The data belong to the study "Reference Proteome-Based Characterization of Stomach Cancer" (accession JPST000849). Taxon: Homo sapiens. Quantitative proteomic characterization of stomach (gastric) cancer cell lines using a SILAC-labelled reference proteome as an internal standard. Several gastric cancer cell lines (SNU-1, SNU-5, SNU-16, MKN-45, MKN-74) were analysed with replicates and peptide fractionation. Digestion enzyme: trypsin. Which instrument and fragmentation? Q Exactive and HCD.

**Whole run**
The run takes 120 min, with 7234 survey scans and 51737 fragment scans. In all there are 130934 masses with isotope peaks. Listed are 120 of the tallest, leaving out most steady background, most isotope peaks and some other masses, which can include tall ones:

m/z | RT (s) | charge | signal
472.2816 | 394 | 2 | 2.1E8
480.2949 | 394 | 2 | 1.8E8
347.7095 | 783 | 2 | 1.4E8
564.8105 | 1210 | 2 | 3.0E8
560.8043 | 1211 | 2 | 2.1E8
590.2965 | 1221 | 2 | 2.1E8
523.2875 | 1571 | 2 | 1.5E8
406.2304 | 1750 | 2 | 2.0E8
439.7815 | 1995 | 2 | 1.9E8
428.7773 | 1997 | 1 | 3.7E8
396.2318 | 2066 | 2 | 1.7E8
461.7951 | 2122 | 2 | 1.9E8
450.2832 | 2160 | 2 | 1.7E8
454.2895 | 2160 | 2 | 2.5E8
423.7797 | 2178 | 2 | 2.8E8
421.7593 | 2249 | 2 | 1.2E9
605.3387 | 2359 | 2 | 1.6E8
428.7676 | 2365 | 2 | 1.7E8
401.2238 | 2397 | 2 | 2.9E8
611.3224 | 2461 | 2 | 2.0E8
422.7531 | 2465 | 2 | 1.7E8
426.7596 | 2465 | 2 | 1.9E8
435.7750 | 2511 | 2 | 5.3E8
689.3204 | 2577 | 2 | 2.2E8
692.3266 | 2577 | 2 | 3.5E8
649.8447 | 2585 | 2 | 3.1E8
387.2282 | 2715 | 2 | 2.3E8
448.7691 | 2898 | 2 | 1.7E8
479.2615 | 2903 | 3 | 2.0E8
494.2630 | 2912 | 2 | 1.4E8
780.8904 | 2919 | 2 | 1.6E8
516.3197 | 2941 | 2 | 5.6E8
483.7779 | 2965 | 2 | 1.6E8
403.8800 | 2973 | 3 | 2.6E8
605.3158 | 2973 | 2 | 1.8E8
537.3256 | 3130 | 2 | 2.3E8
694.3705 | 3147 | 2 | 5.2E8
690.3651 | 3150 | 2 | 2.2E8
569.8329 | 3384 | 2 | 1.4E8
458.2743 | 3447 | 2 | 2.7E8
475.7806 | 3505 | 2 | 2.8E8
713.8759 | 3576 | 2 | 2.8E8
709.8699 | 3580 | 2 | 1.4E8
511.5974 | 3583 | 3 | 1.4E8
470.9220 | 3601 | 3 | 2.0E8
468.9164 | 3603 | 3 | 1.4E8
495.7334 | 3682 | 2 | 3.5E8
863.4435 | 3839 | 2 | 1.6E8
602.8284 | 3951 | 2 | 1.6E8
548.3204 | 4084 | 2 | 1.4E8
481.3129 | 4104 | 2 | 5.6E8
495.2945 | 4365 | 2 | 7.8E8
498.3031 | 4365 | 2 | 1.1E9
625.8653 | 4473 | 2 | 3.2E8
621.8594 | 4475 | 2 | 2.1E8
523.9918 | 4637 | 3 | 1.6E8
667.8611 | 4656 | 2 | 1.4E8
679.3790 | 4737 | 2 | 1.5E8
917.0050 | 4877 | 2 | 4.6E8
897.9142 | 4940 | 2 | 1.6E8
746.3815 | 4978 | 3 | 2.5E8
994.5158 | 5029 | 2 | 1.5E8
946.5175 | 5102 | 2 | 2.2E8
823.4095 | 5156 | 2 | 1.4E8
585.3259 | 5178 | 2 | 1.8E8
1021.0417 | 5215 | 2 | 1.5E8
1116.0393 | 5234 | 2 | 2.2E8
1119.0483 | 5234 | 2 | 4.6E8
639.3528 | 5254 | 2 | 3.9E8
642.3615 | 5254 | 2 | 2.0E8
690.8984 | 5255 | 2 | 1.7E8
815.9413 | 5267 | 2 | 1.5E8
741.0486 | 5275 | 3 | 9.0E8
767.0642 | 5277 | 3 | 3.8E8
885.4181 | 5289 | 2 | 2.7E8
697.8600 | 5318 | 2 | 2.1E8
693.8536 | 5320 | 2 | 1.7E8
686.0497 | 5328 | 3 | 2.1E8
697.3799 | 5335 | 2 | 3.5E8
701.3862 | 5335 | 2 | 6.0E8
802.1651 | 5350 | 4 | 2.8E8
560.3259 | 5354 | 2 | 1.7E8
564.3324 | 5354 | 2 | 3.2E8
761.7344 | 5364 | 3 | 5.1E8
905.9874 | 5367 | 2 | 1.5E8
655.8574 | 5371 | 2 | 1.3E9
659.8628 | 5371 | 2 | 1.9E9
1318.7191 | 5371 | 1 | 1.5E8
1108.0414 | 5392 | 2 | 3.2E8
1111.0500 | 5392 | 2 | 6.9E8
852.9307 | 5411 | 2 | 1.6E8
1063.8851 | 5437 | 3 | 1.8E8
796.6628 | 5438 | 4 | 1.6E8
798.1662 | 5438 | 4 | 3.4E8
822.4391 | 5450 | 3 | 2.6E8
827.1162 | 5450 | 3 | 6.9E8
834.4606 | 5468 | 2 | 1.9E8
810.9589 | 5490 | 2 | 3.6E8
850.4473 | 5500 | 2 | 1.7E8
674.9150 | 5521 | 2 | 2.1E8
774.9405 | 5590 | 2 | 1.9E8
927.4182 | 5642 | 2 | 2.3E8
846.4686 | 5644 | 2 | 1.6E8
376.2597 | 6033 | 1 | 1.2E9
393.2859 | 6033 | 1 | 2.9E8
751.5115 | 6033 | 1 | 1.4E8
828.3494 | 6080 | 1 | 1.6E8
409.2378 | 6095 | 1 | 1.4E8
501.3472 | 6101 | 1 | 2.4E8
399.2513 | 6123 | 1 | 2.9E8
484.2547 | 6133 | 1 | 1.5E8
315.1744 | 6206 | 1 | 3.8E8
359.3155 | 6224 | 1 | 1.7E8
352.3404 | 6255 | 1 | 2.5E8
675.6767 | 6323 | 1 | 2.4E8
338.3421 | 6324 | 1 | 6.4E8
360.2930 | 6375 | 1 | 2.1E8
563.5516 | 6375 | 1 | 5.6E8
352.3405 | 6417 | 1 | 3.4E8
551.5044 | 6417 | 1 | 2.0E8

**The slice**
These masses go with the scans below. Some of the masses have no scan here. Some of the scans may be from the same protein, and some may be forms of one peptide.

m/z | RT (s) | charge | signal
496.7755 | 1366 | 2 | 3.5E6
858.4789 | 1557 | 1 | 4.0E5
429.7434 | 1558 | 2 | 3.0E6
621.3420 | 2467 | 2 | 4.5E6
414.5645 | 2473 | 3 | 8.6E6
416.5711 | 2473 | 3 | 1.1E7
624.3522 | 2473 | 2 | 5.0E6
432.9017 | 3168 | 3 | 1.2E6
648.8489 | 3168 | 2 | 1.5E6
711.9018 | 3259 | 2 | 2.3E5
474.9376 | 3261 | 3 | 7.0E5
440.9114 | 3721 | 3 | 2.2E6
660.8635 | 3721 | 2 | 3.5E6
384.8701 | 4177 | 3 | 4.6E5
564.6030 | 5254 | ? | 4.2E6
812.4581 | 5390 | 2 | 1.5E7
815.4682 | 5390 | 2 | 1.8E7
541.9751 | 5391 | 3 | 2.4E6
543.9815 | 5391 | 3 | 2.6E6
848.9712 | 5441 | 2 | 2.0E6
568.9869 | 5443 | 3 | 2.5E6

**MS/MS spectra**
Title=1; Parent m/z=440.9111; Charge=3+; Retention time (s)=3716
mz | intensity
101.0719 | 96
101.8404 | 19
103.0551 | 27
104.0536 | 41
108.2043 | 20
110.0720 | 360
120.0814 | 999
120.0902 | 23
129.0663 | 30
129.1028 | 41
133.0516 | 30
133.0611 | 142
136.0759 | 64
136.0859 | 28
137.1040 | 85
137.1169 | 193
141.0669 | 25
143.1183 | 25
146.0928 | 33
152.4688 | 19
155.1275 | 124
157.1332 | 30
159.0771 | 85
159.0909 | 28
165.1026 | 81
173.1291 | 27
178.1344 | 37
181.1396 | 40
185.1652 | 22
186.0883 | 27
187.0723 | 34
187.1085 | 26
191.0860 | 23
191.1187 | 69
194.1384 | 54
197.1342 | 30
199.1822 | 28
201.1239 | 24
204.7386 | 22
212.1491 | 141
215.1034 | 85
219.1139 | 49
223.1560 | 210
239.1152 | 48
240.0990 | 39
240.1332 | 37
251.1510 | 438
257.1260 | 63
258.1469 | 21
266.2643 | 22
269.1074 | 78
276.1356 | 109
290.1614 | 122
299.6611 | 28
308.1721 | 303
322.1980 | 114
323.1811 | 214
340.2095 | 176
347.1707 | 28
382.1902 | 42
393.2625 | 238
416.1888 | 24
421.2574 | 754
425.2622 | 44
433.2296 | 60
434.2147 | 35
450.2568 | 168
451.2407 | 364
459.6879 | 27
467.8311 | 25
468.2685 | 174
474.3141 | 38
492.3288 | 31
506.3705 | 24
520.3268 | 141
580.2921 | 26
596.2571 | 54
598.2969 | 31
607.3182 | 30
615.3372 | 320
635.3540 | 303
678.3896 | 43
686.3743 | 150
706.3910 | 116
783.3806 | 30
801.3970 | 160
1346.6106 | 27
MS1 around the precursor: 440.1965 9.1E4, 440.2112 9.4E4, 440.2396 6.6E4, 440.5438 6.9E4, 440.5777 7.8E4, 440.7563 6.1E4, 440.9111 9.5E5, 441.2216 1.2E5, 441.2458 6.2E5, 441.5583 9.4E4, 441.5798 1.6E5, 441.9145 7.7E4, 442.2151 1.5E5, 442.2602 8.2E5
Call: HLGIVDAFQQGK(+8) (confident)
Protein: Serpin B9 (SERPINB9, P50453)
Fragment annotation: 101.0719 -> immonium Q; 110.0720 -> immonium H; 120.0814 -> immonium F; 137.1169 -> y1-H2O+; 155.1275 -> y1+; 159.0771 -> internal DA-CO; 186.0883 -> internal QG; 187.0723 -> internal DA; 187.1085 -> internal VD-CO; 191.1187 -> internal AF-CO; 194.1384 -> y2-H2O+; 212.1491 -> y2+; 215.1034 -> internal VD; 219.1139 -> internal AF; 223.1560 -> a2+; 251.1510 -> b2+; 257.1260 -> internal QQ; 276.1356 -> internal FQ; 290.1614 -> b3-H2O+; 299.6611 -> y5-NH3++; 308.1721 -> b3+; 322.1980 -> y3-H2O+; 323.1811 -> y3-NH3+; 340.2095 -> y3+; 347.1707 -> internal AFQ; 393.2625 -> a4+; 421.2574 -> b4+; 450.2568 -> y4-H2O+; 451.2407 -> y4-NH3+; 468.2685 -> y4+; 492.3288 -> a5+; 520.3268 -> b5+; 615.3372 -> y5+; 635.3540 -> b6+; 686.3743 -> y6+; 706.3910 -> b7+; 801.3970 -> y7+

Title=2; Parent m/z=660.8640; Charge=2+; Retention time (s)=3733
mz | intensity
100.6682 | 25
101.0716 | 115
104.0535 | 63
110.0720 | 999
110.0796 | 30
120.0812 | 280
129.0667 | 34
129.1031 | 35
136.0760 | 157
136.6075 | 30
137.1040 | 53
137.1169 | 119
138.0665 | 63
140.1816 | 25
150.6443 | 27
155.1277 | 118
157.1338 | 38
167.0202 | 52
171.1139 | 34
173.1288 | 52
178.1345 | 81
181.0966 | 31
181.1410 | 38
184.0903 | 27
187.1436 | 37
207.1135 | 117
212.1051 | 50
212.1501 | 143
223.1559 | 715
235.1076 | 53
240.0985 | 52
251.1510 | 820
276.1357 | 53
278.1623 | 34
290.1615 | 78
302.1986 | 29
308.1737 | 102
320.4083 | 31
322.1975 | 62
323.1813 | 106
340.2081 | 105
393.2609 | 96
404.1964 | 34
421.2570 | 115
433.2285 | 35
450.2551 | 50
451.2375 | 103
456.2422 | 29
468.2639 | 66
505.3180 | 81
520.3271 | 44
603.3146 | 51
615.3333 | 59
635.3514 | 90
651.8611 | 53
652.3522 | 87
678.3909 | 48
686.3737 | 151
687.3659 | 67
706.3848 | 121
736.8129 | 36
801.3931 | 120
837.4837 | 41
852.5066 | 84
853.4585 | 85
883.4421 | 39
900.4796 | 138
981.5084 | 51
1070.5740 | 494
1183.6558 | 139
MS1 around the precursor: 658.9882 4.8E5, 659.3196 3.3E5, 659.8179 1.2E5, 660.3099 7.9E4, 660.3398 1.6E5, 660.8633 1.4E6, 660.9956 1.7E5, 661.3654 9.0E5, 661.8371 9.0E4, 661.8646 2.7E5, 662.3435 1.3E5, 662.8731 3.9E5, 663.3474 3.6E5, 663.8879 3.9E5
The same neutral mass as scan 1, in a different charge state and at about the same time. The peaks in common include scan 1's b7+, y1+, y2+, y3+, y4+, y5+, y6+ and y7+.
Call: HLGIVDAFQQGK(+8) (confident)
Protein: Serpin B9 (SERPINB9, P50453)
Fragment annotation: 101.0716 -> immonium Q; 110.0720 -> immonium H; 120.0812 -> immonium F; 137.1169 -> y1-H2O+; 155.1277 -> y1+; 171.1139 -> internal LG; 212.1501 -> y2+; 223.1559 -> a2+; 251.1510 -> b2+; 276.1357 -> internal FQ; 290.1615 -> b3-H2O+; 308.1737 -> b3+; 322.1975 -> y3-H2O+; 323.1813 -> y3-NH3+; 340.2081 -> y3+; 393.2609 -> a4+; 404.1964 -> internal FQQ; 421.2570 -> b4+; 450.2551 -> y4-H2O+; 451.2375 -> y4-NH3+; 468.2639 -> y4+; 520.3271 -> b5+; 615.3333 -> y5+; 635.3514 -> b6+; 651.8611 -> precursor-H2O++; 652.3522 -> precursor-NH3++; 678.3909 -> a7+; 686.3737 -> y6+; 706.3848 -> b7+; 801.3931 -> y7+; 853.4585 -> b8+; 883.4421 -> y8-NH3+; 900.4796 -> y8+; 981.5084 -> b9+; 1070.5740 -> y10+; 1183.6558 -> y11+

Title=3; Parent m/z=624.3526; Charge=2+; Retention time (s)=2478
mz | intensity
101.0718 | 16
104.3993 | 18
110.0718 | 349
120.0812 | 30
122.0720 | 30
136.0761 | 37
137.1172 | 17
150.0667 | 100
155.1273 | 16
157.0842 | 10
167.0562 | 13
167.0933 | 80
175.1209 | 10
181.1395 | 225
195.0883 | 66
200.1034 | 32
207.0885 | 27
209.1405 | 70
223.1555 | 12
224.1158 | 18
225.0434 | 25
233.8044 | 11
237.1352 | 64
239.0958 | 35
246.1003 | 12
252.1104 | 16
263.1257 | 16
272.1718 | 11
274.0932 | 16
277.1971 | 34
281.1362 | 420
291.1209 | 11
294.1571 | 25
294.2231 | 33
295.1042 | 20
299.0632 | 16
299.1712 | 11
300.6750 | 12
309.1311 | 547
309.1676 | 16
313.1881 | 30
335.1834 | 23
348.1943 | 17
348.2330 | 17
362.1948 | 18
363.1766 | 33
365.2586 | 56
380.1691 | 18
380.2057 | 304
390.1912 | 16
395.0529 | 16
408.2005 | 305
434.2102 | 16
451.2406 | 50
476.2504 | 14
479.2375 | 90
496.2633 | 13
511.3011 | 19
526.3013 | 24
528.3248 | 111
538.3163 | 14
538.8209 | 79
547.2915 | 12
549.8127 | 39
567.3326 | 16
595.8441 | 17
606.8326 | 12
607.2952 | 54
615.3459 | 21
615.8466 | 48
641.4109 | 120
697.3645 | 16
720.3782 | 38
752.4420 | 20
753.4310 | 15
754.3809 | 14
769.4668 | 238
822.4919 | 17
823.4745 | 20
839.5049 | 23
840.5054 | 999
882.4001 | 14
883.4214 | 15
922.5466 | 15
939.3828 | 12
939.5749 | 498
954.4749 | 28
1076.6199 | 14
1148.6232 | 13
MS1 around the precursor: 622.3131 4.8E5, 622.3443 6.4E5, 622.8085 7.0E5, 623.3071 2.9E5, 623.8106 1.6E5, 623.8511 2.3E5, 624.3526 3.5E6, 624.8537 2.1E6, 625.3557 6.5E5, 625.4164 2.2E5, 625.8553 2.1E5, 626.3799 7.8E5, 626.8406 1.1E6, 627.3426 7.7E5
Call: GGGHVAQIYAIR(+6) (confident)
Protein: Small ribosomal subunit protein uS9 (RPS16, P62249)
Fragment annotation: 101.0718 -> immonium Q; 110.0718 -> immonium H; 136.0761 -> immonium Y; 167.0933 -> internal GH-CO; 181.1395 -> y1+; 195.0883 -> internal GH; 200.1034 -> internal AQ; 209.1405 -> internal HV-CO; 237.1352 -> internal HV; 252.1104 -> internal GGH; 277.1971 -> y2-NH3+; 281.1362 -> a4+; 291.1209 -> b4-H2O+; 294.1571 -> internal GHV; 294.2231 -> y2+; 299.1712 -> internal VAQ; 309.1311 -> b4+; 313.1881 -> internal AQI; 348.1943 -> internal IYA; 348.2330 -> y3-NH3+; 365.2586 -> y3+; 380.2057 -> a5+; 390.1912 -> b5-H2O+; 408.2005 -> b5+; 451.2406 -> a6+; 476.2504 -> internal AQIY; 479.2375 -> b6+; 511.3011 -> y4-NH3+; 528.3248 -> y4+; 538.8209 -> y9++; 567.3326 -> y10++; 595.8441 -> y11++; 607.2952 -> b7+; 615.3459 -> precursor-H2O++; 641.4109 -> y5+; 720.3782 -> b8+; 752.4420 -> y6-NH3+; 769.4668 -> y6+; 823.4745 -> y7-NH3+; 840.5054 -> y7+; 922.5466 -> y8-NH3+; 939.5749 -> y8+; 954.4749 -> b10+

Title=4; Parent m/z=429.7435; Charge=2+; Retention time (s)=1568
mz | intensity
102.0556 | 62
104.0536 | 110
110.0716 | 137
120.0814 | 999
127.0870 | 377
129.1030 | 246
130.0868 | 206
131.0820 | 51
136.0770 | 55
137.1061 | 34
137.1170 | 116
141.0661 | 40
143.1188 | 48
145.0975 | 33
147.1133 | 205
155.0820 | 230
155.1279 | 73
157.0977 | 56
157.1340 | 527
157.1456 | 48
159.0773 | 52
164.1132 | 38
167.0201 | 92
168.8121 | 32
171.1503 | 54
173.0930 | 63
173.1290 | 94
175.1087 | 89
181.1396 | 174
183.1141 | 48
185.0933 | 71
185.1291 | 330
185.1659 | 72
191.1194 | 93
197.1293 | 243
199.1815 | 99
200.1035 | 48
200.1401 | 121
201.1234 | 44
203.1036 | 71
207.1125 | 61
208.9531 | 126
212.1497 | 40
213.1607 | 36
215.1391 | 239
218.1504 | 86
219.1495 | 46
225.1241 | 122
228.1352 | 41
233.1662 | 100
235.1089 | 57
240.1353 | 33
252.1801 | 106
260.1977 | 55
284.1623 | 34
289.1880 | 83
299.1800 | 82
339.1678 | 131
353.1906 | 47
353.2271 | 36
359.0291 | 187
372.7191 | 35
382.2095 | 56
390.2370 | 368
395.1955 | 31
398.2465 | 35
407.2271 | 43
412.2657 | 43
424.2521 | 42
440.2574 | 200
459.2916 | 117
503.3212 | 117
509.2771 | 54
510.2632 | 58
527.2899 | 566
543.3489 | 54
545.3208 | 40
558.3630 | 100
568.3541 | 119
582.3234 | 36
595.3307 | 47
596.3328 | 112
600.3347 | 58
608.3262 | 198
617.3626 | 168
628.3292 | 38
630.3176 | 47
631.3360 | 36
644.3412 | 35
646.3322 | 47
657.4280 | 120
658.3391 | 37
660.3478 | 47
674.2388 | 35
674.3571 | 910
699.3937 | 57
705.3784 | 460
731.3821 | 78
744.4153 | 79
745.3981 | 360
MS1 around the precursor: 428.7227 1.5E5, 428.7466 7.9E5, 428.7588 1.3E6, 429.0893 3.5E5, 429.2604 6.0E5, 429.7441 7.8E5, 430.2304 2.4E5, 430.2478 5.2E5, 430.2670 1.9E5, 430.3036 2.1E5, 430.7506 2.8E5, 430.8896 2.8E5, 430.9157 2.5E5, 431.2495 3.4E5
Call: LAFSSTAR(+6) (confident)
Protein: Mitochondrial-processing peptidase subunit alpha (PMPCA, Q10713)
Fragment annotation: 120.0814 -> immonium F; 157.1340 -> a2+; 164.1132 -> y1-NH3+; 181.1396 -> y1+; 185.1291 -> b2+; 252.1801 -> y2+; 353.2271 -> y3+; 440.2574 -> y4+; 509.2771 -> y5-H2O+; 510.2632 -> y5-NH3+; 527.2899 -> y5+; 674.3571 -> y6+; 745.3981 -> y7+

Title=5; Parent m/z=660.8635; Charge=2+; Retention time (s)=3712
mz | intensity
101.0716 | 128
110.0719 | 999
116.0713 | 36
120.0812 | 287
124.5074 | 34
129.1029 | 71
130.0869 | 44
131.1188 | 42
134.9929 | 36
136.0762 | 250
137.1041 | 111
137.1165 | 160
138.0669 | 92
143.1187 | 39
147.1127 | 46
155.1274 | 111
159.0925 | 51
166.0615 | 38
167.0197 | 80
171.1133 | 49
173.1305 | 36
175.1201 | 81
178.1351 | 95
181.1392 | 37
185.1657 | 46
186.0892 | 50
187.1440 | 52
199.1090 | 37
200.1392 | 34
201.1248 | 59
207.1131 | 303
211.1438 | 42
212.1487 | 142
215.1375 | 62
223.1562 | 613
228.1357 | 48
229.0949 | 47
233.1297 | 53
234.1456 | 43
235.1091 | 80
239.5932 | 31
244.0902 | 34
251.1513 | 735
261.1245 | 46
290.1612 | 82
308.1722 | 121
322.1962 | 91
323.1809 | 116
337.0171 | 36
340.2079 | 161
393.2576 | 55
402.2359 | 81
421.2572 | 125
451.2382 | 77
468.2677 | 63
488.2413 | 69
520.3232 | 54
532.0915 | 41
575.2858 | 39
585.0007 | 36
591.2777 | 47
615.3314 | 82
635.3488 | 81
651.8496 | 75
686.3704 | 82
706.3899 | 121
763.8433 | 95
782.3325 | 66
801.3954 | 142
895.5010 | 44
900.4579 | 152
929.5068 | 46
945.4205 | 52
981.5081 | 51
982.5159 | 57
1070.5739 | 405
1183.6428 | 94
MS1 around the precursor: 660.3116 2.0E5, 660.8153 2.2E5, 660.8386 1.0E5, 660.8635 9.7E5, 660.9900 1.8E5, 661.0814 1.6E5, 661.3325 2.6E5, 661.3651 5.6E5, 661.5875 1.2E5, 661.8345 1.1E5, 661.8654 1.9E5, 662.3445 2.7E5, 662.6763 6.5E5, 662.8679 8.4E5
Same neutral mass as scan 1, at another charge and at about the same time. Shared peaks include that scan's b7+, y1+, y2+, y3+, y4+, y5+, y6+ and y7+.
Call: HLGIVDAFQQGK(+8) (confident)
Protein: Serpin B9 (SERPINB9, P50453)
Fragment annotation: 101.0716 -> immonium Q; 110.0719 -> immonium H; 120.0812 -> immonium F; 137.1165 -> y1-H2O+; 143.1187 -> internal LG-CO; 155.1274 -> y1+; 171.1133 -> internal LG; 186.0892 -> internal QG; 212.1487 -> y2+; 223.1562 -> a2+; 251.1513 -> b2+; 290.1612 -> b3-H2O+; 308.1722 -> b3+; 322.1962 -> y3-H2O+; 323.1809 -> y3-NH3+; 340.2079 -> y3+; 421.2572 -> b4+; 451.2382 -> y4-NH3+; 468.2677 -> y4+; 520.3232 -> b5+; 575.2858 -> b11-NH3++; 615.3314 -> y5+; 635.3488 -> b6+; 651.8496 -> precursor-H2O++; 686.3704 -> y6+; 706.3899 -> b7+; 801.3954 -> y7+; 900.4579 -> y8+; 981.5081 -> b9+; 982.5159 -> b9+ isotope; 1070.5739 -> y10+; 1183.6428 -> y11+

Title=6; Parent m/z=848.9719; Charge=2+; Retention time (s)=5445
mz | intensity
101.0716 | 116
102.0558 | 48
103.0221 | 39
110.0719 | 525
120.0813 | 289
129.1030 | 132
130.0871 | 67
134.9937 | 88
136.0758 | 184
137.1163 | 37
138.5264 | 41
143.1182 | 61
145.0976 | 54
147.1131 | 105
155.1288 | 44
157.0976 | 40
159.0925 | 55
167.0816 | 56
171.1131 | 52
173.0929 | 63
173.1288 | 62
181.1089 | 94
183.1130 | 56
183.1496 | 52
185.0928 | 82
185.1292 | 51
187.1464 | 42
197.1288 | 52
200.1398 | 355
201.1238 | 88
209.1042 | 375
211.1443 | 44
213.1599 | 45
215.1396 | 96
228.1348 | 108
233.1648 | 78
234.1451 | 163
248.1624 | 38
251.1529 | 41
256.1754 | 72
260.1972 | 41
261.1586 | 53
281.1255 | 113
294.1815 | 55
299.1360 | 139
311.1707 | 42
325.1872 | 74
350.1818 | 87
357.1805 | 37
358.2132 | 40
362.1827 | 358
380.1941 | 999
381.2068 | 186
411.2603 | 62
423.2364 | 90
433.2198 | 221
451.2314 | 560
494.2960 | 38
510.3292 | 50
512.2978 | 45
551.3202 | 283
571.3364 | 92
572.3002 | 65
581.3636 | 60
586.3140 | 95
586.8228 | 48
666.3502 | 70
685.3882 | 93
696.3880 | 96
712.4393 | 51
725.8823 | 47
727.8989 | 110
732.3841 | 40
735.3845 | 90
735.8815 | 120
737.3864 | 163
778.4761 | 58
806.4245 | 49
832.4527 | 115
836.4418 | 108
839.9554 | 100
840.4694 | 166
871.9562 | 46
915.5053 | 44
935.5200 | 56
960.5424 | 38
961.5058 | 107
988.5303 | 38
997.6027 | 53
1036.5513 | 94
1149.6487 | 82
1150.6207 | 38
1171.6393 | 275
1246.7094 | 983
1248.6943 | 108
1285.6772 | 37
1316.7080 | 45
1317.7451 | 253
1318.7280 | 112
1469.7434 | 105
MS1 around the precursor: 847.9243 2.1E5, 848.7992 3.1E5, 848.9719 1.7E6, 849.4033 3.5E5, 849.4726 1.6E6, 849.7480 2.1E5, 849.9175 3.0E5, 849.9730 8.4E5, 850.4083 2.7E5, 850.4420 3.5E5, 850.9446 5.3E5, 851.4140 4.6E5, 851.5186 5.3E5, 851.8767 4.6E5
Call: ELHAPLTVVADGLFSK (confident)
Protein: Squalene monooxygenase (SQLE, Q14534)
Fragment annotation: 102.0558 -> a1+; 110.0719 -> immonium H; 120.0813 -> immonium F; 129.1030 -> y1-H2O+; 130.0871 -> y1-NH3+; 143.1182 -> internal VA-CO; 147.1131 -> y1+; 171.1131 -> internal VA; 173.1288 -> internal TV-CO; 181.1089 -> internal HA-CO; 183.1130 -> internal TV-H2O; 183.1496 -> internal PL-CO; 201.1238 -> internal TV; 209.1042 -> internal HA; 211.1443 -> internal PL; 215.1396 -> a2+; 233.1648 -> internal LF-CO; 234.1451 -> y2+; 261.1586 -> internal LF; 362.1827 -> b3-H2O+; 380.1941 -> b3+; 381.2068 -> y3+; 411.2603 -> internal PLTV; 423.2364 -> a4+; 433.2198 -> b4-H2O+; 451.2314 -> b4+; 494.2960 -> y4+; 510.3292 -> internal PLTVV; 551.3202 -> y5+; 581.3636 -> internal PLTVVA; 666.3502 -> y6+; 727.8989 -> y14++; 732.3841 -> b14++; 737.3864 -> y7+; 836.4418 -> y8+; 839.9554 -> precursor-H2O++; 840.4694 -> precursor-NH3++; 935.5200 -> y9+; 960.5424 -> b9+; 1036.5513 -> y10+; 1149.6487 -> y11+; 1246.7094 -> y12+; 1316.7080 -> b13+; 1317.7451 -> y13+

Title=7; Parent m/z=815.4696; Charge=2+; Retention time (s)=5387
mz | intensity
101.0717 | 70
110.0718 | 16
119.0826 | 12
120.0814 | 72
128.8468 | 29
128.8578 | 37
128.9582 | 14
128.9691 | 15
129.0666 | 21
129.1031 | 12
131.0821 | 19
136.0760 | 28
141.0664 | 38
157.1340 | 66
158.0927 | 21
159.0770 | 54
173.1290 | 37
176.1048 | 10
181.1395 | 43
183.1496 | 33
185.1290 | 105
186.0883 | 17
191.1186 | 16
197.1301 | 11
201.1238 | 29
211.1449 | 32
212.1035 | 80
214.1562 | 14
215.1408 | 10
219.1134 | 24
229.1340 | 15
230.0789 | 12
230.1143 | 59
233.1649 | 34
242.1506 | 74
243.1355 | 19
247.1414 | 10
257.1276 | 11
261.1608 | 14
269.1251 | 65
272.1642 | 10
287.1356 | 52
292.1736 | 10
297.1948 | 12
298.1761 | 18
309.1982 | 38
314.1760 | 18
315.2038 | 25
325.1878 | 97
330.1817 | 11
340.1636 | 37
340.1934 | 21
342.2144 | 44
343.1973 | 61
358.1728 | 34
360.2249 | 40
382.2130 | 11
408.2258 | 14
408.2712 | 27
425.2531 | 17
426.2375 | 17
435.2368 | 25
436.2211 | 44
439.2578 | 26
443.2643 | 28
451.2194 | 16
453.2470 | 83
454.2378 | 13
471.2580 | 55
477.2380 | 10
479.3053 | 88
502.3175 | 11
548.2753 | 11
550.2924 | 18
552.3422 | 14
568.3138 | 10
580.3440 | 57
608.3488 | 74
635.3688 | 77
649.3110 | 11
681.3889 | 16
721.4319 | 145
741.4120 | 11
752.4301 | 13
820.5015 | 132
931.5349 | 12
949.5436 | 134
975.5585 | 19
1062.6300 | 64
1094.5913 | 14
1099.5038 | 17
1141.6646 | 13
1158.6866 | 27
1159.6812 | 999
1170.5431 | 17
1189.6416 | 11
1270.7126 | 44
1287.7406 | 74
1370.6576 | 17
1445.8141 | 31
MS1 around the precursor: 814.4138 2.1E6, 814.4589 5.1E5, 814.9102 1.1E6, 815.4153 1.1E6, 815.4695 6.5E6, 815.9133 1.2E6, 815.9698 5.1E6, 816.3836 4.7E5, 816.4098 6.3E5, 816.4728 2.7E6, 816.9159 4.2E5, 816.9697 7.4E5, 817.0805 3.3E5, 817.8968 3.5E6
Call: LAGTQPLEVLEAVQR(+6) (confident)
Protein: Ubiquitin-like modifier-activating enzyme 1 (UBA1, P22314)
Fragment annotation: 101.0717 -> immonium Q; 129.0666 -> internal AG; 131.0821 -> internal GT-CO; 141.0664 -> internal GT-H2O; 157.1340 -> a2+; 159.0770 -> internal GT; 181.1395 -> y1+; 183.1496 -> internal PL-CO; 185.1290 -> b2+; 211.1449 -> internal PL; 212.1035 -> internal TQ-H2O; 214.1562 -> a3+; 215.1408 -> internal LE-CO; 230.1143 -> internal TQ; 242.1506 -> b3+; 243.1355 -> internal LE; 269.1251 -> internal GTQ-H2O; 287.1356 -> internal GTQ; 292.1736 -> y2-NH3+; 309.1982 -> y2+; 315.2038 -> a4+; 325.1878 -> b4-H2O+; 343.1973 -> b4+; 358.1728 -> internal AGTQ; 408.2712 -> y3+; 439.2578 -> internal PLEV; 443.2643 -> a5+; 453.2470 -> b5-H2O+; 471.2580 -> b5+; 479.3053 -> y4+; 552.3422 -> internal PLEVL; 568.3138 -> b6+; 580.3440 -> y10++; 608.3488 -> y5+; 635.3688 -> y11-H2O++; 681.3889 -> b7+; 721.4319 -> y6+; 820.5015 -> y7+; 931.5349 -> y8-H2O+; 949.5436 -> y8+; 1062.6300 -> y9+; 1141.6646 -> y10-H2O+; 1159.6812 -> y10+; 1270.7126 -> y11-NH3+; 1287.7406 -> y11+; 1445.8141 -> y13+

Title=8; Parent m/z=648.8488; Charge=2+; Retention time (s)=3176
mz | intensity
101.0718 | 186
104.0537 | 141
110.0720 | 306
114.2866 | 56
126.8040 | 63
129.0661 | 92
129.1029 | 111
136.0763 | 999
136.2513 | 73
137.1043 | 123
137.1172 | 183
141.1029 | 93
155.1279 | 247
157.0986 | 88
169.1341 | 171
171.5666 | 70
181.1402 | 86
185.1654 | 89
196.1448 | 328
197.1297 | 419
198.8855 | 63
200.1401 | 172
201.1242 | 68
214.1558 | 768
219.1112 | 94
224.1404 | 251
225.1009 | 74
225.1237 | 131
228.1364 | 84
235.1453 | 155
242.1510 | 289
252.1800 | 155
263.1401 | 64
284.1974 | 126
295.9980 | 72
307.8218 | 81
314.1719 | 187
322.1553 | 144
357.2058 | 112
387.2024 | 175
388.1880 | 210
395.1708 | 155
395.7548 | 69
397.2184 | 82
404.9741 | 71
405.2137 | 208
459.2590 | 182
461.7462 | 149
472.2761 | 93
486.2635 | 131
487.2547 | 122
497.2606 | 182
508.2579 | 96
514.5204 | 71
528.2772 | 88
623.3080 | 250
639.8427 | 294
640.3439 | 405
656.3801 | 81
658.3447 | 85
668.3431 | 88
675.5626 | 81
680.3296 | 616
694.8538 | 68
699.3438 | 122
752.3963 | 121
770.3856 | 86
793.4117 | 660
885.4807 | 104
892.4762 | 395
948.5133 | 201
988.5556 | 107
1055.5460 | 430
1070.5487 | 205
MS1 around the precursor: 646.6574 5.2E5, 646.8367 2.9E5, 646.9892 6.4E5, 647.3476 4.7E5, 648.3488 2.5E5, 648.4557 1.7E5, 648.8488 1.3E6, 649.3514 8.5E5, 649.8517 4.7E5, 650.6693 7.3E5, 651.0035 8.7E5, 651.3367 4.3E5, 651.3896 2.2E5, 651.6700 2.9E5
Call: QLYVLGHEAMK(+8) (confident)
Protein: Ubiquitin-like modifier-activating enzyme 1 (UBA1, P22314)
Fragment annotation: 101.0718 -> a1+; 104.0537 -> immonium M; 110.0720 -> immonium H; 136.0763 -> immonium Y; 137.1172 -> y1-H2O+; 155.1279 -> y1+; 214.1558 -> a2+; 224.1404 -> b2-H2O+; 225.1237 -> b2-NH3+; 235.1453 -> internal YV-CO; 242.1510 -> b2+; 263.1401 -> internal YV; 357.2058 -> y3+; 387.2024 -> b3-H2O+; 388.1880 -> b3-NH3+; 395.1708 -> internal GHEA; 397.2184 -> b7-H2O++; 405.2137 -> b3+; 461.7462 -> b8-H2O++; 487.2547 -> b4-NH3+; 497.2606 -> b9-H2O++; 528.2772 -> y9++; 623.3080 -> y5+; 639.8427 -> precursor-H2O++; 640.3439 -> precursor-H2O++ isotope; 656.3801 -> b6-H2O+; 680.3296 -> y6+; 793.4117 -> y7+; 892.4762 -> y8+; 1055.5460 -> y9+

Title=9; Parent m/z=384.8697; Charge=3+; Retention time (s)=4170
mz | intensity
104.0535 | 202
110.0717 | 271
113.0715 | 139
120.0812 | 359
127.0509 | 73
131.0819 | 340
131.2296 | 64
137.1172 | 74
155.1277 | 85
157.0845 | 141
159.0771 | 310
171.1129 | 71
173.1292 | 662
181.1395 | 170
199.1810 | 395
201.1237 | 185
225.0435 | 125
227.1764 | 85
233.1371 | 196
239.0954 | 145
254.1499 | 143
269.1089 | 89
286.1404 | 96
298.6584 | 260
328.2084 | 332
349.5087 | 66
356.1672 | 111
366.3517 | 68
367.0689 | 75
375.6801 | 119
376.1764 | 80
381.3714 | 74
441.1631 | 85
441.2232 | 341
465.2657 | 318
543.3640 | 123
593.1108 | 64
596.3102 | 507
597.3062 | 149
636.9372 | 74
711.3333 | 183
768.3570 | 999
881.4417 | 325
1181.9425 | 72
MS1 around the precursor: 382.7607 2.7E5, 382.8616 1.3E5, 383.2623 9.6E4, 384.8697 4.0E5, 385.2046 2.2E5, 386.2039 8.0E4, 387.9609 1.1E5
Call: ASLLGDMHFR(+6) (confident)
Protein: RNA-binding protein FXR2 (FXR2, P51116)
Fragment annotation: 104.0535 -> immonium M; 110.0717 -> immonium H; 120.0812 -> immonium F; 131.0819 -> a2+; 159.0771 -> b2+; 171.1129 -> internal LG; 173.1292 -> internal SL-CO; 181.1395 -> y1+; 199.1810 -> internal LL-CO; 201.1237 -> internal SL; 227.1764 -> internal LL; 233.1371 -> y3++; 254.1499 -> b3-H2O+; 269.1089 -> internal MH; 286.1404 -> internal LGD; 298.6584 -> y4++; 328.2084 -> y2+; 356.1672 -> y5++; 375.6801 -> y6-H2O++; 441.2232 -> y7++; 465.2657 -> y3+; 596.3102 -> y4+; 711.3333 -> y5+; 768.3570 -> y6+; 881.4417 -> y7+

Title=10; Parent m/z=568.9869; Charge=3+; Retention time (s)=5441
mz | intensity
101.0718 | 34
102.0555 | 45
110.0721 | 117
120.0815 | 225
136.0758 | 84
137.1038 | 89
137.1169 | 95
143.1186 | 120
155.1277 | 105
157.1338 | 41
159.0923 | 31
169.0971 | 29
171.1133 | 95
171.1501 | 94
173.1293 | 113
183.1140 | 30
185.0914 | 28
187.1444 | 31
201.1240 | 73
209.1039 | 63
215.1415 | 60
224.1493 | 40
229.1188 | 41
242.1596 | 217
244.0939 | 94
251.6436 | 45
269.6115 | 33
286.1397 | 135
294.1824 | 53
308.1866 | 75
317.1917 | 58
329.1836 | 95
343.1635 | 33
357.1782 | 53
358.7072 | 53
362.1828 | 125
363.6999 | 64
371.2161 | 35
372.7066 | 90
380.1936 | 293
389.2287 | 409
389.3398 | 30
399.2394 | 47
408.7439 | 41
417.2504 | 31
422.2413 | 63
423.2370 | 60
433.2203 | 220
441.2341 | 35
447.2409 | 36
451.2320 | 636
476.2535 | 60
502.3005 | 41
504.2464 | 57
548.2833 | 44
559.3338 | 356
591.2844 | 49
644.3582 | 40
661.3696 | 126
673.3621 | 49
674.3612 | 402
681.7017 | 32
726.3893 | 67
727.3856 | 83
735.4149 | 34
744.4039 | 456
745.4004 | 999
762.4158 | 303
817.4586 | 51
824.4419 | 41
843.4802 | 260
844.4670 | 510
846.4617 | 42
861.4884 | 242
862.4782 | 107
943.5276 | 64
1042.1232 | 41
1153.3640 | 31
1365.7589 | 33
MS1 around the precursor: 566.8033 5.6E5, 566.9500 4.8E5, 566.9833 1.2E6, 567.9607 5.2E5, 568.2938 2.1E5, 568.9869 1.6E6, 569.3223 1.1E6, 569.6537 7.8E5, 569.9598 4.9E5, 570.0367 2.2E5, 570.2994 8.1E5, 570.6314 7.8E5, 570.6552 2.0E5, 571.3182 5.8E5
Compared with scan 6, this peptide measures about 8.01 Da heavier. Shared peaks include scan 6's b3+ and b4+. Shifted by that mass: that scan's y1+ to 155.1277, y2+ to 242.1596, y5+ to 559.3338, y6+ to 674.3612, y7+ to 745.4004.
Call: ELHAPLTVVADGLFSK(+8) (confident)
Protein: Squalene monooxygenase (SQLE, Q14534)
Fragment annotation: 102.0555 -> a1+; 110.0721 -> immonium H; 120.0815 -> immonium F; 137.1169 -> y1-H2O+; 143.1186 -> internal VA-CO; 155.1277 -> y1+; 169.0971 -> internal AP; 171.1133 -> internal VA; 173.1293 -> internal TV-CO; 183.1140 -> internal TV-H2O; 201.1240 -> internal TV; 209.1039 -> internal HA; 215.1415 -> a2+; 224.1493 -> y2-H2O+; 242.1596 -> y2+; 244.0939 -> internal ADG; 286.1397 -> internal VAD; 343.1635 -> internal VADG; 357.1782 -> internal ADGL; 362.1828 -> b3-H2O+; 371.2161 -> y3-H2O+; 372.7066 -> b7-H2O++; 380.1936 -> b3+; 389.2287 -> y3+; 422.2413 -> b8-H2O++; 423.2370 -> a4+; 433.2203 -> b4-H2O+; 451.2320 -> b4+; 548.2833 -> b5+; 559.3338 -> y5+; 661.3696 -> b6+; 674.3612 -> y6+; 727.3856 -> y7-H2O+; 744.4039 -> b7-H2O+; 745.4004 -> y7+; 762.4158 -> b7+; 843.4802 -> b8-H2O+; 844.4670 -> y8+; 861.4884 -> b8+; 943.5276 -> y9+

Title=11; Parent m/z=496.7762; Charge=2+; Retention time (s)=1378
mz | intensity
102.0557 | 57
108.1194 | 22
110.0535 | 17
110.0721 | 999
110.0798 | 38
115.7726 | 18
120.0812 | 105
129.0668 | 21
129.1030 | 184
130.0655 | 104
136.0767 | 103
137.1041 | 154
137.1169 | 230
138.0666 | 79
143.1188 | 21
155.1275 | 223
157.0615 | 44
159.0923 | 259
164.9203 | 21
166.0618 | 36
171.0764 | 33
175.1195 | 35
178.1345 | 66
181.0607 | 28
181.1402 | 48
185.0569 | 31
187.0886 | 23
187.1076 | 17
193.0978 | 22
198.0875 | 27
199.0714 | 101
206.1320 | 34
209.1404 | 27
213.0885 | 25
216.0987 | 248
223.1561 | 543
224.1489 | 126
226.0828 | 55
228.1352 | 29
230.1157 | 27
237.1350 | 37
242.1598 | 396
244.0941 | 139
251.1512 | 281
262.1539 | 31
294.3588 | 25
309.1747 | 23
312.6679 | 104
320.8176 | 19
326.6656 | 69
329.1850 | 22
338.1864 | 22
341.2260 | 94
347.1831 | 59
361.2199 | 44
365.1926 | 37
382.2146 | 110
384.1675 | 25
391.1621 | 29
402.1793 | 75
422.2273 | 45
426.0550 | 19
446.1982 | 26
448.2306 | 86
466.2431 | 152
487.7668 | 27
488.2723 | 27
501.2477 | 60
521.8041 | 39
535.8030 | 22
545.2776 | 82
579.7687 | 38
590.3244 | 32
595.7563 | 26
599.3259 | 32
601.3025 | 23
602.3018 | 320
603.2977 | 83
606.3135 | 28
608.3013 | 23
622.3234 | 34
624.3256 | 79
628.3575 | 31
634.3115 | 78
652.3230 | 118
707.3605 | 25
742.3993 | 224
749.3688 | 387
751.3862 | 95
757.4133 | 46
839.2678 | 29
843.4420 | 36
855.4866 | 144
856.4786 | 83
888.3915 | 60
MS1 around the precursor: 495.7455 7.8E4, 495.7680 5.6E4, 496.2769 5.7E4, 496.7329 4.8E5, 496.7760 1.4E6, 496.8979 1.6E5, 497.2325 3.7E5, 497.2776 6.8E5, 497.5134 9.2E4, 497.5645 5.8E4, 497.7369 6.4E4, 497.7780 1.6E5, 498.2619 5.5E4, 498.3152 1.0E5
Call: HINTWVSK(+8) (confident)
Protein: Serpin B9 (SERPINB9, P50453)
Fragment annotation: 110.0721 -> immonium H; 137.1169 -> y1-H2O+; 155.1275 -> y1+; 159.0923 -> immonium W; 187.1076 -> internal VS; 198.0875 -> internal NT-H2O; 216.0987 -> internal NT; 223.1561 -> a2+; 224.1489 -> y2-H2O+; 228.1352 -> internal IN; 242.1598 -> y2+; 251.1512 -> b2+; 326.6656 -> b5++; 329.1850 -> internal INT; 341.2260 -> y3+; 347.1831 -> b3-H2O+; 365.1926 -> b3+; 384.1675 -> internal NTW-H2O; 402.1793 -> internal NTW; 448.2306 -> b4-H2O+; 466.2431 -> b4+; 487.7668 -> precursor-H2O++; 488.2723 -> precursor-H2O++ isotope; 501.2477 -> internal NTWV; 624.3256 -> a5+; 628.3575 -> y5+; 634.3115 -> b5-H2O+; 652.3230 -> b5+; 742.3993 -> y6+; 751.3862 -> b6+; 855.4866 -> y7+

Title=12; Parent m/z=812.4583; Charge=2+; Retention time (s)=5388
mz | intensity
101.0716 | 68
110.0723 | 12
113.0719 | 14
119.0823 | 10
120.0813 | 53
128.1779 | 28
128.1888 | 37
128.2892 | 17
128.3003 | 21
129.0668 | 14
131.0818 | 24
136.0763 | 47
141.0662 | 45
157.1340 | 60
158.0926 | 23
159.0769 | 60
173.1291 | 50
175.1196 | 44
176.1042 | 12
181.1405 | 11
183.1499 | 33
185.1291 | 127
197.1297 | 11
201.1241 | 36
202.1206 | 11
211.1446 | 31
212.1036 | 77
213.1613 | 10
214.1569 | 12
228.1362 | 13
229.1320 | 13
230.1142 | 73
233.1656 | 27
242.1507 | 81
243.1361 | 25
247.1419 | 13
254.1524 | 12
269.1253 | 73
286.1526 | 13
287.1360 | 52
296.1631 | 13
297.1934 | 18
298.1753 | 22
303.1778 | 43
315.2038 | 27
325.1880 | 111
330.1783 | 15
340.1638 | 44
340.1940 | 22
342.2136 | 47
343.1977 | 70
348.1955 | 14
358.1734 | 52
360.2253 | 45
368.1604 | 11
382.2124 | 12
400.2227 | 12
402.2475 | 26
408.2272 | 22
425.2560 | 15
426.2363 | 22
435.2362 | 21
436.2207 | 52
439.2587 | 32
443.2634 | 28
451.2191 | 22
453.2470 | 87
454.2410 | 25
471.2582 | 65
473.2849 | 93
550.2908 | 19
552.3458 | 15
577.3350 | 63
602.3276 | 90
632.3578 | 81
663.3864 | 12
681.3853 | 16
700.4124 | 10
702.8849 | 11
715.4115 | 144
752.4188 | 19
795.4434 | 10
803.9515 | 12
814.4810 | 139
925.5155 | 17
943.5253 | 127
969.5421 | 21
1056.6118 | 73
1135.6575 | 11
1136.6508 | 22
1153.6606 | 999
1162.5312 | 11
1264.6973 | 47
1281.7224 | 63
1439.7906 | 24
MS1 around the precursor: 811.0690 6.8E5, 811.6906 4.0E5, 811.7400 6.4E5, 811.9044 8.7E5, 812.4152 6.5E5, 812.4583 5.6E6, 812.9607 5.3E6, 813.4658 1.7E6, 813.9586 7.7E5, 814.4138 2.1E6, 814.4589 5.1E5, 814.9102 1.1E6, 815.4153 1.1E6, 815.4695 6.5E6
Compared with scan 7, the neutral mass is about 6.02 Da lighter. The peaks in common include that scan's b2+, b3+, b4+ and b5+. Moved by the same mass: that scan's y1+ to 175.1196, y2+ to 303.1778, y3+ to 402.2475, y4+ to 473.2849, y5+ to 602.3276.
Call: LAGTQPLEVLEAVQR (confident)
Protein: Ubiquitin-like modifier-activating enzyme 1 (UBA1, P22314)
Fragment annotation: 101.0716 -> immonium Q; 129.0668 -> internal AG; 131.0818 -> internal GT-CO; 141.0662 -> internal GT-H2O; 157.1340 -> a2+; 158.0926 -> y1-NH3+; 159.0769 -> internal GT; 175.1196 -> y1+; 183.1499 -> internal PL-CO; 185.1291 -> b2+; 202.1206 -> internal TQ-CO; 211.1446 -> internal PL; 212.1036 -> internal TQ-H2O; 213.1613 -> internal VL; 214.1569 -> a3+; 228.1362 -> internal VQ; 230.1142 -> internal TQ; 242.1507 -> b3+; 243.1361 -> internal LE; 269.1253 -> internal GTQ-H2O; 286.1526 -> y2-NH3+; 287.1360 -> internal GTQ; 303.1778 -> y2+; 315.2038 -> a4+; 325.1880 -> b4-H2O+; 343.1977 -> b4+; 358.1734 -> internal AGTQ; 402.2475 -> y3+; 439.2587 -> internal PLEV; 443.2634 -> a5+; 453.2470 -> b5-H2O+; 471.2582 -> b5+; 473.2849 -> y4+; 577.3350 -> y10++; 602.3276 -> y5+; 632.3578 -> y11-H2O++; 663.3864 -> b7-H2O+; 681.3853 -> internal PLEVLE; 715.4115 -> y6+; 803.9515 -> precursor-NH3++; 814.4810 -> y7+; 925.5155 -> y8-H2O+; 943.5253 -> y8+; 1056.6118 -> y9+; 1135.6575 -> y10-H2O+; 1153.6606 -> y10+; 1264.6973 -> y11-NH3+; 1281.7224 -> y11+; 1439.7906 -> y13+

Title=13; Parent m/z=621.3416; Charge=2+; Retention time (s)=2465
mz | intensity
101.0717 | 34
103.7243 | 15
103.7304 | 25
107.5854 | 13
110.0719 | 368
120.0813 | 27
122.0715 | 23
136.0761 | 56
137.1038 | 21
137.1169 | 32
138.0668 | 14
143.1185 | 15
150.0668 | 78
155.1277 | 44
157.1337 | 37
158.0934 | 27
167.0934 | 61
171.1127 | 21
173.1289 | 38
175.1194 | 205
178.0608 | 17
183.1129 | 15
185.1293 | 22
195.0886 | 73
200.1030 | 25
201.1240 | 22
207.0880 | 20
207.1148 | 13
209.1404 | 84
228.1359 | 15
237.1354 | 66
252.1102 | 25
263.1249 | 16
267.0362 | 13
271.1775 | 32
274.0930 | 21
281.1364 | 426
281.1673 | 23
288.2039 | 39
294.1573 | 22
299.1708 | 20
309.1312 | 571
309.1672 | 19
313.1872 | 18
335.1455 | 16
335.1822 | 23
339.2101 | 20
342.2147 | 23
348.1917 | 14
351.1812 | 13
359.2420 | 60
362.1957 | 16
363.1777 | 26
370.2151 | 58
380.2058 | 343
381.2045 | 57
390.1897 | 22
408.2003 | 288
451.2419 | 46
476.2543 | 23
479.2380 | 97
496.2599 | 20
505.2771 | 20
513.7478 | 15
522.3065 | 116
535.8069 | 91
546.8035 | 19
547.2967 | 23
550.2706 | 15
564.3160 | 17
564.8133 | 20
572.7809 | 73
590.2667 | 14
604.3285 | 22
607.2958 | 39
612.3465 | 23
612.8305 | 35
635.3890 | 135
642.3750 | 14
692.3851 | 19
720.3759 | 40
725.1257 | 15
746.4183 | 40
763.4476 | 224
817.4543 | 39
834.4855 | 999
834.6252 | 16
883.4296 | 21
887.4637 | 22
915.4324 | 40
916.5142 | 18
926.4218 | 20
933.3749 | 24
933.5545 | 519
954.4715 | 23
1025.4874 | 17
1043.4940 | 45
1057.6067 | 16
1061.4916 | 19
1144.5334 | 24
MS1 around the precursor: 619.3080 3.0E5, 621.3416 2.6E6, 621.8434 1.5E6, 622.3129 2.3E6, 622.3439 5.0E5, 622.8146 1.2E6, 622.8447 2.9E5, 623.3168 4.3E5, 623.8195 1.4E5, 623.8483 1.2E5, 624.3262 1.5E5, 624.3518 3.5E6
Relative to scan 3, the neutral mass is about 6.02 Da lighter. Recurring here: that scan's b4+, b5+, b6+, b7+ and b8+. Shifted by that mass: scan 3's y1+ to 175.1194, y2+ to 288.2039, y3+ to 359.2420, y4+ to 522.3065, y5+ to 635.3890.
Call: GGGHVAQIYAIR (confident)
Protein: Small ribosomal subunit protein uS9 (RPS16, P62249)
Fragment annotation: 101.0717 -> immonium Q; 110.0719 -> immonium H; 136.0761 -> immonium Y; 143.1185 -> internal VA-CO; 157.1337 -> internal AI-CO; 158.0934 -> y1-NH3+; 167.0934 -> internal GH-CO; 171.1127 -> internal VA; 175.1194 -> y1+; 185.1293 -> internal AI; 195.0886 -> internal GH; 200.1030 -> internal AQ; 209.1404 -> internal HV-CO; 237.1354 -> internal HV; 252.1102 -> internal GGH; 271.1775 -> y2-NH3+; 281.1364 -> a4+; 288.2039 -> y2+; 294.1573 -> internal GHV; 299.1708 -> internal VAQ; 309.1312 -> b4+; 313.1872 -> internal AQI; 342.2147 -> y3-NH3+; 348.1917 -> internal IYA; 351.1812 -> internal GGHV; 359.2420 -> y3+; 380.2058 -> a5+; 390.1897 -> b5-H2O+; 408.2003 -> b5+; 451.2419 -> a6+; 476.2543 -> internal AQIY; 479.2380 -> b6+; 505.2771 -> y4-NH3+; 522.3065 -> y4+; 535.8069 -> y9++; 564.3160 -> y10++; 564.8133 -> y10++ isotope; 590.2667 -> b7-NH3+; 607.2958 -> b7+; 612.8305 -> precursor-NH3++; 635.3890 -> y5+; 692.3851 -> a8+; 720.3759 -> b8+; 746.4183 -> y6-NH3+; 763.4476 -> y6+; 817.4543 -> y7-NH3+; 834.4855 -> y7+; 933.5545 -> y8+

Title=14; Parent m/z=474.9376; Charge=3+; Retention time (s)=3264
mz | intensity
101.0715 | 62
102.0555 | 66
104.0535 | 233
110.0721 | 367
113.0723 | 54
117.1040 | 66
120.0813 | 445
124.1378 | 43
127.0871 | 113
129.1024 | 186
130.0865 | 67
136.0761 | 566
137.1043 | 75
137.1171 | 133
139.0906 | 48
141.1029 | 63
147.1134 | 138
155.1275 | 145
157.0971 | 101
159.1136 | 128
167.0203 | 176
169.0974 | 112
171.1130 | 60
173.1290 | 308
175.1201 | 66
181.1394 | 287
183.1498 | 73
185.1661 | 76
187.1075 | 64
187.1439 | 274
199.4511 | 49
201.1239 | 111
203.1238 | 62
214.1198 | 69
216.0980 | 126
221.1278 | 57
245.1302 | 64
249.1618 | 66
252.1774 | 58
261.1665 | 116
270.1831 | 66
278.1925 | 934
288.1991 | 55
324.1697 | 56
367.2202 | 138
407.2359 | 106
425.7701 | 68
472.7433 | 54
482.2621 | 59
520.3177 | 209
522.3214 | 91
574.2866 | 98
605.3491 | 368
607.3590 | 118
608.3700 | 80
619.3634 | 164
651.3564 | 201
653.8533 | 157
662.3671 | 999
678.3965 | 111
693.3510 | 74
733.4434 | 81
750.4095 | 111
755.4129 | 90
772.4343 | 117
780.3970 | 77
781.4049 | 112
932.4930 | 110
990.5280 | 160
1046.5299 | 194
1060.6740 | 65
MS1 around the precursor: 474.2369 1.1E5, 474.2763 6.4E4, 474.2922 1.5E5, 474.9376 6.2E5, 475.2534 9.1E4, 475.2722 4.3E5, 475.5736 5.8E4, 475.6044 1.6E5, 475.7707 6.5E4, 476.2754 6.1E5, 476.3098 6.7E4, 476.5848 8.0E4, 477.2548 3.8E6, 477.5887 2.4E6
Call: VNGR(+6)PLEMIEPR(+6) (confident)
Protein: Small ribosomal subunit protein uS9 (RPS16, P62249)
Fragment annotation: 102.0555 -> immonium E; 104.0535 -> immonium M; 181.1394 -> y1+; 214.1198 -> b2+; 261.1665 -> y2-NH3+; 278.1925 -> y2+; 407.2359 -> y3+; 520.3177 -> y4+; 605.3491 -> y10++; 651.3564 -> y5+; 653.8533 -> y11-NH3++; 662.3671 -> y11++; 755.4129 -> b7-NH3+; 772.4343 -> b7+; 780.3970 -> y6+; 990.5280 -> y8+

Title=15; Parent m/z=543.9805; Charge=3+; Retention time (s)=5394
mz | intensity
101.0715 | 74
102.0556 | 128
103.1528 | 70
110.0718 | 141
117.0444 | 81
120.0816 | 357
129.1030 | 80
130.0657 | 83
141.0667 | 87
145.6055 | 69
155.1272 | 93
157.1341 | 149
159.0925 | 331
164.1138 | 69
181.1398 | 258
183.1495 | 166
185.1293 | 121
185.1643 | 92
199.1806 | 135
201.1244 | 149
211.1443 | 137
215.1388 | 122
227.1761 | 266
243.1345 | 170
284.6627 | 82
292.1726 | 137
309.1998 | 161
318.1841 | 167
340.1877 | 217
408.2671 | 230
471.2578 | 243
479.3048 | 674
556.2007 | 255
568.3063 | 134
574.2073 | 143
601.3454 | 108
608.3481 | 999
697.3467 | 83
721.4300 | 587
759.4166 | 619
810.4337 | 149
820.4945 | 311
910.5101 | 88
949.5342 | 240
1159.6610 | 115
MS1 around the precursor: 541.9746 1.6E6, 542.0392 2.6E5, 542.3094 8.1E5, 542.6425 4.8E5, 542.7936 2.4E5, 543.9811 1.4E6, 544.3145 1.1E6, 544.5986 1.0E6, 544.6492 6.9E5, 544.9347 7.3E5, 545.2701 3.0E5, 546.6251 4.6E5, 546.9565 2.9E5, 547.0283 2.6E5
The same neutral mass as scan 7, at another charge and at about the same time. Shared peaks include that scan's y1+, y2+, y3+, y4+, y5+, y6+, y7+ and y8+.
Call: LAGTQPLEVLEAVQR(+6) (confident)
Protein: Ubiquitin-like modifier-activating enzyme 1 (UBA1, P22314)
Fragment annotation: 101.0715 -> immonium Q; 102.0556 -> immonium E; 157.1341 -> a2+; 164.1138 -> y1-NH3+; 181.1398 -> y1+; 183.1495 -> internal PL-CO; 185.1293 -> b2+; 211.1443 -> internal PL; 215.1388 -> internal LE-CO; 243.1345 -> internal LE; 292.1726 -> y2-NH3+; 309.1998 -> y2+; 340.1877 -> internal PLE; 408.2671 -> y3+; 471.2578 -> b5+; 479.3048 -> y4+; 568.3063 -> b6+; 608.3481 -> y5+; 721.4300 -> y6+; 810.4337 -> b8+; 820.4945 -> y7+; 949.5342 -> y8+

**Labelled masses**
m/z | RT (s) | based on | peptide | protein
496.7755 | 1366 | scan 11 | HINTWVSK(+8) | SERPINB9
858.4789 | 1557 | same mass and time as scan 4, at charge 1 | LAFSSTAR(+6) | PMPCA
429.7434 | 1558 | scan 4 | LAFSSTAR(+6) | PMPCA
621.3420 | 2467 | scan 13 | GGGHVAQIYAIR | RPS16
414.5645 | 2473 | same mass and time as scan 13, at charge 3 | GGGHVAQIYAIR | RPS16
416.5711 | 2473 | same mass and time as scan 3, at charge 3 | GGGHVAQIYAIR(+6) | RPS16
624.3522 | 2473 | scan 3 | GGGHVAQIYAIR(+6) | RPS16
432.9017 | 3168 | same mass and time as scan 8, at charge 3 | QLYVLGHEAMK(+8) | UBA1
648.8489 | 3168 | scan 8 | QLYVLGHEAMK(+8) | UBA1
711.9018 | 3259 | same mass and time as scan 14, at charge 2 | VNGR(+6)PLEMIEPR(+6) | RPS16
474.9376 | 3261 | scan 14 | VNGR(+6)PLEMIEPR(+6) | RPS16
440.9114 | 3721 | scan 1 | HLGIVDAFQQGK(+8) | SERPINB9
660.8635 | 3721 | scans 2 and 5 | HLGIVDAFQQGK(+8) | SERPINB9
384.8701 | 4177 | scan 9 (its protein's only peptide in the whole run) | ASLLGDMHFR(+6) | FXR2 (rests on one peptide)
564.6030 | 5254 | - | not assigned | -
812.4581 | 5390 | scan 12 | LAGTQPLEVLEAVQR | UBA1
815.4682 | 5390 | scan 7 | LAGTQPLEVLEAVQR(+6) | UBA1
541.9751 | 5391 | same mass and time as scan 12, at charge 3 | LAGTQPLEVLEAVQR | UBA1
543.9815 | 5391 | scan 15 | LAGTQPLEVLEAVQR(+6) | UBA1
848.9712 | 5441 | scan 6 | ELHAPLTVVADGLFSK | SQLE
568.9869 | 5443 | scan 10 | ELHAPLTVVADGLFSK(+8) | SQLE

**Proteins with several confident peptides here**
- Scans 1, 2, 5 and 11: 2 peptides of Serpin B9 (SERPINB9, P50453). These scans cover residues 131-138 and 286-297 of its 376 residues.
- Scans 3, 13 and 14: 2 peptides of Small ribosomal subunit protein uS9 (RPS16, P62249). These scans cover residues 34-45 and 74-85 of its 146 residues.
- Scans 7, 8, 12 and 15: 2 peptides of Ubiquitin-like modifier-activating enzyme 1 (UBA1, P22314). These scans cover residues 58-68 and 679-693 of its 1058 residues.